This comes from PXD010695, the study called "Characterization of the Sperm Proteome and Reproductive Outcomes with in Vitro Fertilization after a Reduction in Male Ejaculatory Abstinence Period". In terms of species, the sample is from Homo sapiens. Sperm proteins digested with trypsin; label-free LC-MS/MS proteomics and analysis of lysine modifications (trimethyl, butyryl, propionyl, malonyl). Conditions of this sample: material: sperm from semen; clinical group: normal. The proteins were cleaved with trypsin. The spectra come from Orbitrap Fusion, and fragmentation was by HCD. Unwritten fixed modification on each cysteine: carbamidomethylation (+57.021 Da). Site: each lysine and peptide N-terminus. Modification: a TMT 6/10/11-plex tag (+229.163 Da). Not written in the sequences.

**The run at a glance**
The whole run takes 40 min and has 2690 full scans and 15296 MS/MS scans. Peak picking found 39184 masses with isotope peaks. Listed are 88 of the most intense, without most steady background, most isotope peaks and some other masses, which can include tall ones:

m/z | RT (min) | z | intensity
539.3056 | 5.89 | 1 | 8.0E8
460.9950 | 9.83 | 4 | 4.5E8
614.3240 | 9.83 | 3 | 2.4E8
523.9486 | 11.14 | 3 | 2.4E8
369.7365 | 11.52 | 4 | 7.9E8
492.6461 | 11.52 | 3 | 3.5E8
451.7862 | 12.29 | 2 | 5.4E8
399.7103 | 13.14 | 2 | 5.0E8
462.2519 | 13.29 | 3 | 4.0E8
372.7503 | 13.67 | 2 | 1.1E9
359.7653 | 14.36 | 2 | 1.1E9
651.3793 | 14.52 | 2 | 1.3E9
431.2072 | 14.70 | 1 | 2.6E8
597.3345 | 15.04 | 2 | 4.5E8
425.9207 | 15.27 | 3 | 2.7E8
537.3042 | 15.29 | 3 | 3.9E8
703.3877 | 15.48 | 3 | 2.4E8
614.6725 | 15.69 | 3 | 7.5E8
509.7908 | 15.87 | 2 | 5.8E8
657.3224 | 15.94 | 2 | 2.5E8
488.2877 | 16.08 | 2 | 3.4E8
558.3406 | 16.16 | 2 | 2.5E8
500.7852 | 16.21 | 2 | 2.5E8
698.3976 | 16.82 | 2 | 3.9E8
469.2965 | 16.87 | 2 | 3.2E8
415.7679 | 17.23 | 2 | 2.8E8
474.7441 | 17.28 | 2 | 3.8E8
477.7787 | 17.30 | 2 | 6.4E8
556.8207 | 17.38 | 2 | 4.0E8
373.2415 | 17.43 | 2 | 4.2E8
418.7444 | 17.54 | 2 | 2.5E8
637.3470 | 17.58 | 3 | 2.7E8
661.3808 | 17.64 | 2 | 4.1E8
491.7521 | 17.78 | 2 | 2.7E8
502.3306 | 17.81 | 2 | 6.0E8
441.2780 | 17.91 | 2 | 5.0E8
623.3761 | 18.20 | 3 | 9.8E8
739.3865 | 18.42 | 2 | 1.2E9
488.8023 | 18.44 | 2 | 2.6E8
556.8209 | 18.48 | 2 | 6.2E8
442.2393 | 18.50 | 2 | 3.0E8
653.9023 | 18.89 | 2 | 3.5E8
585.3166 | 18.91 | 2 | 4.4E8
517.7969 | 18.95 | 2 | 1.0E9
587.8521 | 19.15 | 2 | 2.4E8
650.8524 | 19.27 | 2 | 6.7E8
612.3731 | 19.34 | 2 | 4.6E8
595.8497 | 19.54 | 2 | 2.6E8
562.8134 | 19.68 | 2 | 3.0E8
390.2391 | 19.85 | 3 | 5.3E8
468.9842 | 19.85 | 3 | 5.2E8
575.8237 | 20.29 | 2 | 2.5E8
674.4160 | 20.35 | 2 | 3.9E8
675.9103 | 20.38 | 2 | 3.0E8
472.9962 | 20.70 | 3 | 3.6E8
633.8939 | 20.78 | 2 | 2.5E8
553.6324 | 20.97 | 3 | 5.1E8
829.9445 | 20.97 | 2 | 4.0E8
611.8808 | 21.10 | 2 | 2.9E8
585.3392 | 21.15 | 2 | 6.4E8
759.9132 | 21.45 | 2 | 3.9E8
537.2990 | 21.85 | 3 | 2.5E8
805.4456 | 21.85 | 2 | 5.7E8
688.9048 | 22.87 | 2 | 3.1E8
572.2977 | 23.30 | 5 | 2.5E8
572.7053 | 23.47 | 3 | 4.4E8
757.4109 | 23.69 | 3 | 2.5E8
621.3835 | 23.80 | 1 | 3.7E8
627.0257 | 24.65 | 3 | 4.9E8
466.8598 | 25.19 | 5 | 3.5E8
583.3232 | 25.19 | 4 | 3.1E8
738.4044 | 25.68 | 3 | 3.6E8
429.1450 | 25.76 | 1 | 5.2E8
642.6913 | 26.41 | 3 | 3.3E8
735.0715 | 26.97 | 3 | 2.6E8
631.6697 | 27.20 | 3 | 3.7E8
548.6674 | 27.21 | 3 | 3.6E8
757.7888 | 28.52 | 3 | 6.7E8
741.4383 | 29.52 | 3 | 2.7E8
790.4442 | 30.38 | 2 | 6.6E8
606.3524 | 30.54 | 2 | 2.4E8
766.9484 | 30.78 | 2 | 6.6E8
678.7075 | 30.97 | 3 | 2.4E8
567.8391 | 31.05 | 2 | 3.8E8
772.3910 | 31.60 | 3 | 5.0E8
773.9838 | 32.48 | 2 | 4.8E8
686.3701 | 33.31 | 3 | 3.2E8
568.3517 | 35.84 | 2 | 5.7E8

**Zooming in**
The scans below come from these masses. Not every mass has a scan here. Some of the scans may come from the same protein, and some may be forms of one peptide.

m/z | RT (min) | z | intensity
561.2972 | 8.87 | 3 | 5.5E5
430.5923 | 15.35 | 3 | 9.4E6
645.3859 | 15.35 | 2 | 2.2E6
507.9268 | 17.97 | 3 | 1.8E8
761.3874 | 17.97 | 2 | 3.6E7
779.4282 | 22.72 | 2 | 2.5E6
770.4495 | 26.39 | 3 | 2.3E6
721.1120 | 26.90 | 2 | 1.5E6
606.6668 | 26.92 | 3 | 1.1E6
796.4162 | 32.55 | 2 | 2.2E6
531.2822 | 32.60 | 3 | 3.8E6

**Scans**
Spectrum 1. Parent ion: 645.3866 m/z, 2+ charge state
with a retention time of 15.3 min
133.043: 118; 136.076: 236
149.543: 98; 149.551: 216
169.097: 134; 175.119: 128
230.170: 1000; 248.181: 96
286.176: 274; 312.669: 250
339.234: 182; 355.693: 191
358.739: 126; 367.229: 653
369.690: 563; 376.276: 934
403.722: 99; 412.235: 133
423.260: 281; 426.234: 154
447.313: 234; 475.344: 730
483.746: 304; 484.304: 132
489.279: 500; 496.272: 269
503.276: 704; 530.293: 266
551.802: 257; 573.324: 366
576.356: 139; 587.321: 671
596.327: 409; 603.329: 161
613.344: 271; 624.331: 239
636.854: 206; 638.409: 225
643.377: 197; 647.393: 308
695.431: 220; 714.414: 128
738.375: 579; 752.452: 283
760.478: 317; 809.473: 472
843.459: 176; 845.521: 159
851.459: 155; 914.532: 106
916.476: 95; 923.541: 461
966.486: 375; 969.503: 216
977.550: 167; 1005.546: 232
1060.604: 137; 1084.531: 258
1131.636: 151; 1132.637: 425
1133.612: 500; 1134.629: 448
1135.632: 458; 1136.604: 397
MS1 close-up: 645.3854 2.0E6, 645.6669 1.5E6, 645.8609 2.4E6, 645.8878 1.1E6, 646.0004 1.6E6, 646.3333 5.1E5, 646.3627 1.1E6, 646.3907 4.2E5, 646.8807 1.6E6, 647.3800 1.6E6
Suggested sequence: HYLAEAK
Chance of being right: 99%
Explained peaks: 376.276 is y1; 447.313 is y2; 576.356 is y3; 647.393 is y4; 760.478 is y5; 923.541 is y6; 367.229 is b1; 530.293 is b2; 643.377 is b3; 714.414 is b4; 843.459 is b5; 339.234 is a1; 136.076 is imm Y; 230.170 is whole tag

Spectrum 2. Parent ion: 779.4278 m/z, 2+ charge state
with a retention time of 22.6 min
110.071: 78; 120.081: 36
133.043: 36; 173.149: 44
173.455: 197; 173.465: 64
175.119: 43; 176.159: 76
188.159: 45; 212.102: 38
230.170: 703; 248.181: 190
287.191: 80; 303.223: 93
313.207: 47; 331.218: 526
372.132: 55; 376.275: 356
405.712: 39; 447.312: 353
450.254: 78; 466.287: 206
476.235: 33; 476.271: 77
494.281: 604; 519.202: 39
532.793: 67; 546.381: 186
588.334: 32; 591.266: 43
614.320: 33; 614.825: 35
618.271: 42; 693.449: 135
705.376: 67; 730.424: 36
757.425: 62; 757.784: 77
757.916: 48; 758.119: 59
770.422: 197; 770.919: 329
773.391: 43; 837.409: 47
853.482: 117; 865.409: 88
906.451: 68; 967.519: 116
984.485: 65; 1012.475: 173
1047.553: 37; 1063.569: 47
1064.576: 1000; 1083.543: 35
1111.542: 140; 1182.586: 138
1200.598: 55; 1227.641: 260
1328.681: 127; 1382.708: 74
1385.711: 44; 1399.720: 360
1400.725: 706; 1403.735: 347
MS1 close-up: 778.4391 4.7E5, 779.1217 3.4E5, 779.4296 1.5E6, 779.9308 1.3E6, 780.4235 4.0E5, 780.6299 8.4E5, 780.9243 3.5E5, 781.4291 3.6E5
Suggested sequence: TYPNCFVAK
Chance of being right: 99%
Explained peaks: 376.275 is y1; 447.312 is y2; 546.381 is y3; 693.449 is y4; 853.482 is y5; 967.519 is y6; 1064.576 is y7; 532.793 is y7++; 1227.641 is y8; 614.320 is y8++; 331.218 is b1; 494.281 is b2; 705.376 is b4; 865.409 is b5; 1012.475 is b6; 1111.542 is b7; 1182.586 is b8; 1047.553 is y7-NH3; 476.271 is b2-H2O; 303.223 is a1; 466.287 is a2; 837.409 is a5; 984.485 is a6; 1083.543 is a7; 770.422 is parent-H2O++; 770.919 is parent-NH3++; 212.102 is internal-PN; 372.132 is internal-PNC; 519.202 is internal-PNCF; 618.271 is internal-PNCFV; 120.081 is imm F; 133.043 is imm C(cam); 230.170 is whole tag; 614.825 is y8++ isotope

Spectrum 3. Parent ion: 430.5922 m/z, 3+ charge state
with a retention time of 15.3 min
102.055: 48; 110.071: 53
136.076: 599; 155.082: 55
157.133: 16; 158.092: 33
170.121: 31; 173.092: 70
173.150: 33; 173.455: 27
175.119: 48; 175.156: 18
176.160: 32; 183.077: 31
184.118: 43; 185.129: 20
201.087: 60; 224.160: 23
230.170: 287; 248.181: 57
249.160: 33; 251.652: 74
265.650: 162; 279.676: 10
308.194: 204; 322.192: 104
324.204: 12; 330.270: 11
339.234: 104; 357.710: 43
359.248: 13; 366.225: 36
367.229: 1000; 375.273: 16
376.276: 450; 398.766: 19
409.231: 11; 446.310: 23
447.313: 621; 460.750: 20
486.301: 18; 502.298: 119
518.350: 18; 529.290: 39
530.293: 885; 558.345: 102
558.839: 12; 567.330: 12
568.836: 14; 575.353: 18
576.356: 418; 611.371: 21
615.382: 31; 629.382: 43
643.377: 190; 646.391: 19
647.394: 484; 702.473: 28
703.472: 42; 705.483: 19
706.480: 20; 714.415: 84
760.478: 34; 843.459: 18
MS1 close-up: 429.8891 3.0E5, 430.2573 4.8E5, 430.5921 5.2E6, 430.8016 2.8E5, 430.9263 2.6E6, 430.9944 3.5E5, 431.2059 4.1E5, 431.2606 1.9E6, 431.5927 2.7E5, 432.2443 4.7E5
Same neutral mass as scan 1, at another charge and at about the same time. The peaks in common include that scan's b3, b4, b5, y1, y2, y3, y4 and y5.
Suggested sequence: HYLAEAK
Chance of being right: 99%
Explained peaks: 376.276 is y1; 447.313 is y2; 224.160 is y2++; 576.356 is y3; 647.394 is y4; 324.204 is y4++; 760.478 is y5; 367.229 is b1; 184.118 is b1++; 530.293 is b2; 265.650 is b2++; 643.377 is b3; 322.192 is b3++; 714.415 is b4; 357.710 is b4++; 843.459 is b5; 359.248 is y1-NH3; 558.345 is y3-H2O; 279.676 is y3-H2O++; 629.382 is y4-H2O; 339.234 is a1; 502.298 is a2; 615.382 is a3; 157.133 is internal-LA-CO; 173.092 is internal-AE-CO; 183.077 is internal-AE-H2O; 185.129 is internal-LA; 201.087 is internal-AE; 102.055 is imm E; 110.071 is imm H; 136.076 is imm Y; 230.170 is whole tag

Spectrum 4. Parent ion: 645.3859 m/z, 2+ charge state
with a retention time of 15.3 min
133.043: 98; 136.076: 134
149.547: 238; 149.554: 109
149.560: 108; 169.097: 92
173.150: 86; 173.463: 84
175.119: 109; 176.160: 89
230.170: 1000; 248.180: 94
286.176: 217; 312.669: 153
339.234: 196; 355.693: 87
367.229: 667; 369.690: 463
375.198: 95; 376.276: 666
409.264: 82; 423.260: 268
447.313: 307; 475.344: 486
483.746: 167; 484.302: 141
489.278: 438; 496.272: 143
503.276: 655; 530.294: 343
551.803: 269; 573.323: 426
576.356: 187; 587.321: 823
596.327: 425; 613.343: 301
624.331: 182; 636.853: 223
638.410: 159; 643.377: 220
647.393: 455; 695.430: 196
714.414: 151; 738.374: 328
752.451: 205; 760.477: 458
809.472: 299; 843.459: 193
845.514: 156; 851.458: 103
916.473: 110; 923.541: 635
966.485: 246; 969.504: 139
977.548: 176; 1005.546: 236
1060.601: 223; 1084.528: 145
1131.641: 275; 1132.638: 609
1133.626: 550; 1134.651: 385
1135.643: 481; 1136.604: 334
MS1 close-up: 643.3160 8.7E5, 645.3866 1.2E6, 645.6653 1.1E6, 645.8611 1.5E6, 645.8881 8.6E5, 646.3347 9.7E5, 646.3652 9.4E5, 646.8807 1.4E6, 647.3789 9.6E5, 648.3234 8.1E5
Same precursor as scan 1 and at about the same time. Recurring here: that scan's b4, b5, y1, y2, y3, y4, y5 and y6.
Suggested sequence: HYLAEAK
Chance of being right: 99%
Explained peaks: 376.276 is y1; 447.313 is y2; 576.356 is y3; 647.393 is y4; 760.477 is y5; 923.541 is y6; 367.229 is b1; 530.294 is b2; 643.377 is b3; 714.414 is b4; 843.459 is b5; 339.234 is a1; 136.076 is imm Y; 230.170 is whole tag

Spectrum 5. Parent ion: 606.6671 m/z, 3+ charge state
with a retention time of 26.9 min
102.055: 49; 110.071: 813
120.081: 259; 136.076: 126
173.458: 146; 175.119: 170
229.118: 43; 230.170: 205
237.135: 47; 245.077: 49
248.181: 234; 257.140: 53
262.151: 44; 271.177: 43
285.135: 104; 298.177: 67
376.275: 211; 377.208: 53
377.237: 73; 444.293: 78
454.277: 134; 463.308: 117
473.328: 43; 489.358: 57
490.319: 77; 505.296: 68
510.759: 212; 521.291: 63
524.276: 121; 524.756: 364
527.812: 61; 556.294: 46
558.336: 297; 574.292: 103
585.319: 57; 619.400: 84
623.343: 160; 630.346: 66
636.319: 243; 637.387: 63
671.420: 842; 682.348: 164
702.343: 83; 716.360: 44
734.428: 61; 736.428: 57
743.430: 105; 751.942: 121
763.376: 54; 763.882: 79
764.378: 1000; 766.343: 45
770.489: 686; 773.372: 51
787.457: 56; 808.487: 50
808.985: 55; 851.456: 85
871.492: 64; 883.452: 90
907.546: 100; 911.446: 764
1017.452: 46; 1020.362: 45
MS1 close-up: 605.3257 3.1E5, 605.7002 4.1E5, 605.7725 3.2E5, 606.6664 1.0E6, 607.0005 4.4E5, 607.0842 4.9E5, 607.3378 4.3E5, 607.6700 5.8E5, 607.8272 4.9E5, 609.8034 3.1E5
Suggested sequence: FQSGDFHVINGVLR
Chance of being right: 99%
Explained peaks: 175.119 is y1; 444.293 is y4; 558.336 is y5; 671.420 is y6; 770.489 is y7; 907.546 is y8; 454.277 is y8++; 527.812 is y9++; 585.319 is y10++; 377.237 is b1; 505.296 is b2; 764.378 is b5; 911.446 is b6; 524.756 is b7++; 574.292 is b8++; 716.360 is b11++; 271.177 is y2-NH3; 883.452 is a6; 237.135 is internal-HV; 257.140 is internal-FH-CO; 285.135 is internal-FH; 110.071 is imm H; 120.081 is imm F; 230.170 is whole tag

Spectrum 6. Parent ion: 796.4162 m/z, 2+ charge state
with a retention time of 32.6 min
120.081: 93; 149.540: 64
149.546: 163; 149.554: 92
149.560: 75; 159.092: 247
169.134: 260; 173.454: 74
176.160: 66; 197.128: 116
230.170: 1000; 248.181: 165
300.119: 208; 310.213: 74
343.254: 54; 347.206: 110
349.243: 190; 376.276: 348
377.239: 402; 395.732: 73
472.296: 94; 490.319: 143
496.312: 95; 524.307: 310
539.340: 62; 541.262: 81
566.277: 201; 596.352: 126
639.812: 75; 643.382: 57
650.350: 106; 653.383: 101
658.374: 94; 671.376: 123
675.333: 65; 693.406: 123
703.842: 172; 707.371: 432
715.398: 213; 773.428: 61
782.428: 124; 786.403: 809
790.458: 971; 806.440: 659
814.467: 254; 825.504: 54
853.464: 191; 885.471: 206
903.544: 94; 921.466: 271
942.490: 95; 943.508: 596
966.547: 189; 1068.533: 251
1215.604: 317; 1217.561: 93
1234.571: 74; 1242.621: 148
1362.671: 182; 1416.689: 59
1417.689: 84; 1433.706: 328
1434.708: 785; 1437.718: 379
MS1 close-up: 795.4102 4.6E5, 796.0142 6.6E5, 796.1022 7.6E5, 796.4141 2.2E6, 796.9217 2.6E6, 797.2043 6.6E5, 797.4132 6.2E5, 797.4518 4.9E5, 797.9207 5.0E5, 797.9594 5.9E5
Suggested sequence: FFFDVGCNK
Chance of being right: 90%
Explained peaks: 376.276 is y1; 490.319 is y2; 650.350 is y3; 707.371 is y4; 806.440 is y5; 921.466 is y6; 1068.533 is y7; 1215.604 is y8; 377.239 is b1; 524.307 is b2; 671.376 is b3; 786.403 is b4; 885.471 is b5; 942.490 is b6; 349.243 is a1; 496.312 is a2; 643.382 is a3; 120.081 is imm F; 230.170 is whole tag

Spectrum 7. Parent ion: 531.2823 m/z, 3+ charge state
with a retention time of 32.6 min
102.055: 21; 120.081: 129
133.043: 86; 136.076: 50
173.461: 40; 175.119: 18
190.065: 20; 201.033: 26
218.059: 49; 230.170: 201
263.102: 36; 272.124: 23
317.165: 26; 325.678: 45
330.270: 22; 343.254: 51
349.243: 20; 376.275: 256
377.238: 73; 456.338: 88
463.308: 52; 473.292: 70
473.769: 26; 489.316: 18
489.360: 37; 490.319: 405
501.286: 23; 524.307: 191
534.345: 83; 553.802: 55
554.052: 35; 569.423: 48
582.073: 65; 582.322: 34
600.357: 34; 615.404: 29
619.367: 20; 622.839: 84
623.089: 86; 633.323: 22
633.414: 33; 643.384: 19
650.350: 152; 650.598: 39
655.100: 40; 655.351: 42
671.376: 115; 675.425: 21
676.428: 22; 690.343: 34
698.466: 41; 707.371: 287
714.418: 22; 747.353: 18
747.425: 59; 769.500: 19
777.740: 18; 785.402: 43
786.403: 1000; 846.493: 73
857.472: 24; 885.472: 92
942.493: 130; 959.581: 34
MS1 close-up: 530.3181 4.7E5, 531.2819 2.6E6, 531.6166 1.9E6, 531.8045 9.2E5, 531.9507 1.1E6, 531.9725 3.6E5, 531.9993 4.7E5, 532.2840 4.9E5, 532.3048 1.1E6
The same neutral mass as scan 6, at another charge and at about the same time. Recurring here: that scan's b3, b4, b5, b6, y1, y2, y3 and y4.
Suggested sequence: FFFDVGCNK
Chance of being right: 99%
Explained peaks: 376.275 is y1; 490.319 is y2; 650.350 is y3; 325.678 is y3++; 707.371 is y4; 377.238 is b1; 524.307 is b2; 671.376 is b3; 786.403 is b4; 885.472 is b5; 942.493 is b6; 473.292 is y2-NH3; 633.323 is y3-NH3; 317.165 is y3-NH3++; 690.343 is y4-NH3; 349.243 is a1; 643.384 is a3; 857.472 is a5; 190.065 is internal-GC-CO; 218.059 is internal-GC; 263.102 is internal-FD; 272.124 is internal-DVG; 120.081 is imm F; 133.043 is imm C(cam); 230.170 is whole tag

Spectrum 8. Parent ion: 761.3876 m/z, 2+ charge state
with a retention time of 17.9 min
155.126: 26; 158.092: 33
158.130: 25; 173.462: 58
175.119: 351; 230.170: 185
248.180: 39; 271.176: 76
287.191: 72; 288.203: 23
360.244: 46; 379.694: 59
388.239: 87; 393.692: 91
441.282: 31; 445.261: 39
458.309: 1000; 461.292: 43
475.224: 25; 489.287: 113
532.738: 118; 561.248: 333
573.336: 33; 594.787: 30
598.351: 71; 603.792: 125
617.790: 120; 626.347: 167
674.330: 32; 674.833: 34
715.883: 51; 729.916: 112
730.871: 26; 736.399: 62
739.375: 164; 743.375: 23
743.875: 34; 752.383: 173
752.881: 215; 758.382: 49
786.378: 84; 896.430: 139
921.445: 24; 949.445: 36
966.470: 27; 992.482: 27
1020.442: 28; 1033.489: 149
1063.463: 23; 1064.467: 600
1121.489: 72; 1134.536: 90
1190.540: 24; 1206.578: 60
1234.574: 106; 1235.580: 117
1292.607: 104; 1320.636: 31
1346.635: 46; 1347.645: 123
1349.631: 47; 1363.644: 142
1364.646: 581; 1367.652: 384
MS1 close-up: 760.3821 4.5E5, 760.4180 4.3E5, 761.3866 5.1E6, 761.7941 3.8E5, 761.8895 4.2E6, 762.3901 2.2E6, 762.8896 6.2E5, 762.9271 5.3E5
Suggested sequence: GTTHCYDGLLR
Chance of being right: 99%
Explained peaks: 175.119 is y1; 288.203 is y2; 458.309 is y4; 573.336 is y5; 736.399 is y6; 896.430 is y7; 1033.489 is y8; 1134.536 is y9; 1235.580 is y10; 287.191 is b1; 388.239 is b2; 489.287 is b3; 626.347 is b4; 786.378 is b5; 393.692 is b5++; 949.445 is b6; 475.224 is b6++; 1064.467 is b7; 532.738 is b7++; 1121.489 is b8; 561.248 is b8++; 1234.574 is b9; 617.790 is b9++; 1347.645 is b10; 674.330 is b10++; 158.092 is y1-NH3; 271.176 is y2-NH3; 441.282 is y4-NH3; 360.244 is a2; 461.292 is a3; 598.351 is a4; 758.382 is a5; 921.445 is a6; 1206.578 is a9; 752.383 is parent-H2O++; 752.881 is parent-NH3++; 230.170 is whole tag; 674.833 is b10++ isotope

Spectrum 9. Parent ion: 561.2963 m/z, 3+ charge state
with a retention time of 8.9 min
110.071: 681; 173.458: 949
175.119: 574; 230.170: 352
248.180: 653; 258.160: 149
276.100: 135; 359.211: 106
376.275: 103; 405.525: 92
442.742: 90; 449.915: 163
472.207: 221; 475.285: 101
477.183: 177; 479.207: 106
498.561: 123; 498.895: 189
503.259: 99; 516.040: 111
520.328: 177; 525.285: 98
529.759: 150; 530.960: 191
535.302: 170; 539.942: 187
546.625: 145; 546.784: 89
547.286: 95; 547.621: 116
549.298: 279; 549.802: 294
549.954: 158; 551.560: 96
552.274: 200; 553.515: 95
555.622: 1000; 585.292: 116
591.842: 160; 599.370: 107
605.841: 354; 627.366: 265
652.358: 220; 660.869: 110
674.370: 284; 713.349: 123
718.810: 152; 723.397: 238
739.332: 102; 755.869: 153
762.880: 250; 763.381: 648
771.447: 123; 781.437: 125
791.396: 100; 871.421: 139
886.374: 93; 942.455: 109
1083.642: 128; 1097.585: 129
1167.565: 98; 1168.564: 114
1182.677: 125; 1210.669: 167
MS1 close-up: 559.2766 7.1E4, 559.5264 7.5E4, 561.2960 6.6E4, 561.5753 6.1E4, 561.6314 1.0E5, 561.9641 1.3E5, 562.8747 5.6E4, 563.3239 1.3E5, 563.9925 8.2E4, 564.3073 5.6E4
Suggested sequence: ERPGAAGTQLHCR
Chance of being right: 99%
Explained peaks: 175.119 is y1; 472.207 is y3; 585.292 is y4; 713.349 is y5; 871.421 is y7; 942.455 is y8; 1167.565 is y11; 359.211 is b1; 258.160 is b2++; 1097.585 is b9; 549.298 is b9++; 1210.669 is b10; 605.841 is b10++; 674.370 is b11++; 652.358 is b4-NH3; 723.397 is b5-NH3; 1182.677 is a10; 555.622 is parent-NH3+++; 110.071 is imm H; 230.170 is whole tag; 549.802 is b9++ isotope; 1168.564 is y11 isotope

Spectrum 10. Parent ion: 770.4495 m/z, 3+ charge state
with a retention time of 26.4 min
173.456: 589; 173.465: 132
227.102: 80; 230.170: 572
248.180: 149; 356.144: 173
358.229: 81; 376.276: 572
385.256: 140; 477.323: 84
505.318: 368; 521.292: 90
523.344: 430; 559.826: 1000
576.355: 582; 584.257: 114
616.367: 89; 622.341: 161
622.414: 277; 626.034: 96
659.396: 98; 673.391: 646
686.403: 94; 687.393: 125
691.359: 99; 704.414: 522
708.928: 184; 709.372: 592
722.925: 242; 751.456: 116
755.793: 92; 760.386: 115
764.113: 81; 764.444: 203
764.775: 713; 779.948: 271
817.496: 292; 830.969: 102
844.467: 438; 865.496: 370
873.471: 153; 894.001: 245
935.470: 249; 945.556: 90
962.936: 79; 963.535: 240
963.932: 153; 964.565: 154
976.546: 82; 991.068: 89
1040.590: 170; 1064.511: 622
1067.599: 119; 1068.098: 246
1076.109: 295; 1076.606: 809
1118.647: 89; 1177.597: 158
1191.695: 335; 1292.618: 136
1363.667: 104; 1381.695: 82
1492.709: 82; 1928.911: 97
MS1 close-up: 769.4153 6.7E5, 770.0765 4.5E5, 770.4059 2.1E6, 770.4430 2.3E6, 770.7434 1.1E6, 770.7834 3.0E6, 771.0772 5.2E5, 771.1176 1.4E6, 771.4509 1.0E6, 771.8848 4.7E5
Suggested sequence: TSVKEDLNVNEVFK
Chance of being right: 99%
Explained peaks: 376.276 is y1; 523.344 is y2; 622.414 is y3; 751.456 is y4; 865.496 is y5; 964.565 is y6; 1191.695 is y8; 1118.647 is b6; 559.826 is b6++; 616.367 is b7++; 673.391 is b8++; 722.925 is b9++; 779.948 is b10++; 844.467 is b11++; 894.001 is b12++; 764.444 is parent-H2O+++; 764.775 is parent-NH3+++; 230.170 is whole tag
Likely interfering peptide: QYTSPEEIDAQLQAEK [z=3] - 505.318 is y2; 521.292 is b2; 576.355 is y3; 622.341 is b3; 704.414 is y4; 709.372 is b4; 817.496 is y5; 935.470 is b6; 945.556 is y6; 1064.511 is b7; 1177.597 is b8; 1292.618 is b9; 1363.667 is b10

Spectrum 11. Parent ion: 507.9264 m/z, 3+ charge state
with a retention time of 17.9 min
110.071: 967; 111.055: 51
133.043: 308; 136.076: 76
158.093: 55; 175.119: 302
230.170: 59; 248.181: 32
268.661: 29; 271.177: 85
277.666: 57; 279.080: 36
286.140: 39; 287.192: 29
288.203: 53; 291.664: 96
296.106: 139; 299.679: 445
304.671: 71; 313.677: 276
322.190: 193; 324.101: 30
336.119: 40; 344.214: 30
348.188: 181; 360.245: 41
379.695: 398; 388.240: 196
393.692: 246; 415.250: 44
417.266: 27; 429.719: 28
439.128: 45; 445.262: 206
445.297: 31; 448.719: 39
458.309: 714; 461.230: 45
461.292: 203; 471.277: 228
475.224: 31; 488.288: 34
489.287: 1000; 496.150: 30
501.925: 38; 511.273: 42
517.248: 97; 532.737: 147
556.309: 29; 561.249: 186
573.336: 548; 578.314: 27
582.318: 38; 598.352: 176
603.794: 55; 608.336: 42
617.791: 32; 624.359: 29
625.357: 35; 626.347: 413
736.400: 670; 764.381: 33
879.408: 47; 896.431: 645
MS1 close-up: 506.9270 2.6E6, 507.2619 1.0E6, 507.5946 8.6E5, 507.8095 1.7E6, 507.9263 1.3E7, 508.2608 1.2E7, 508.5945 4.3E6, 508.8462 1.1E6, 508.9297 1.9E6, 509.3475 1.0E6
The same neutral mass as scan 8, in a different charge state and at about the same time. The peaks in common include that scan's b8++, b9++, y1, y2, y4, y5, y6 and y7.
Suggested sequence: GTTHCYDGLLR
Chance of being right: 99%
Explained peaks: 175.119 is y1; 288.203 is y2; 458.309 is y4; 573.336 is y5; 736.400 is y6; 896.431 is y7; 448.719 is y7++; 517.248 is y8++; 287.192 is b1; 388.240 is b2; 489.287 is b3; 626.347 is b4; 313.677 is b4++; 393.692 is b5++; 475.224 is b6++; 532.737 is b7++; 561.249 is b8++; 617.791 is b9++; 158.093 is y1-NH3; 271.177 is y2-NH3; 556.309 is y5-NH3; 879.408 is y7-NH3; 471.277 is b3-H2O; 608.336 is b4-H2O; 304.671 is b4-H2O++; 360.245 is a2; 461.292 is a3; 598.352 is a4; 501.925 is parent-H2O+++; 286.140 is internal-DGL; 296.106 is internal-CY-CO; 324.101 is internal-CY; 336.119 is internal-YDG; 439.128 is internal-CYD; 496.150 is internal-CYDG; 110.071 is imm H; 133.043 is imm C(cam); 136.076 is imm Y; 230.170 is whole tag

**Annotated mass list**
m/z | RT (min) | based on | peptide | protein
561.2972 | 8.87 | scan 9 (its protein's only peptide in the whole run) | ERPGAAGTQLHCR | TEX22 (rests on one peptide)
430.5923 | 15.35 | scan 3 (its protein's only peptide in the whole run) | HYLAEAK | CHKB (rests on one peptide)
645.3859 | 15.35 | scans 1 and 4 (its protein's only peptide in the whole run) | HYLAEAK | CHKB (rests on one peptide)
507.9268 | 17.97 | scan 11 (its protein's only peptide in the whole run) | GTTHCYDGLLR | CD177 (rests on one peptide)
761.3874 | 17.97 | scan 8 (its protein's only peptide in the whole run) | GTTHCYDGLLR | CD177 (rests on one peptide)
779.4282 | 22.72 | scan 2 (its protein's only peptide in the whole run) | TYPNCFVAK | DEPTOR (rests on one peptide)
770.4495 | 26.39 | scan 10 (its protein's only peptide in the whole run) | TSVKEDLNVNEVFK | RAB23 (rests on one peptide)
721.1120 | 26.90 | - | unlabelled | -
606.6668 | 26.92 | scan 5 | FQSGDFHVINGVLR | CSE1L
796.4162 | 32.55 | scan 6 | FFFDVGCNK | PURB
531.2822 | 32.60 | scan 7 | FFFDVGCNK | PURB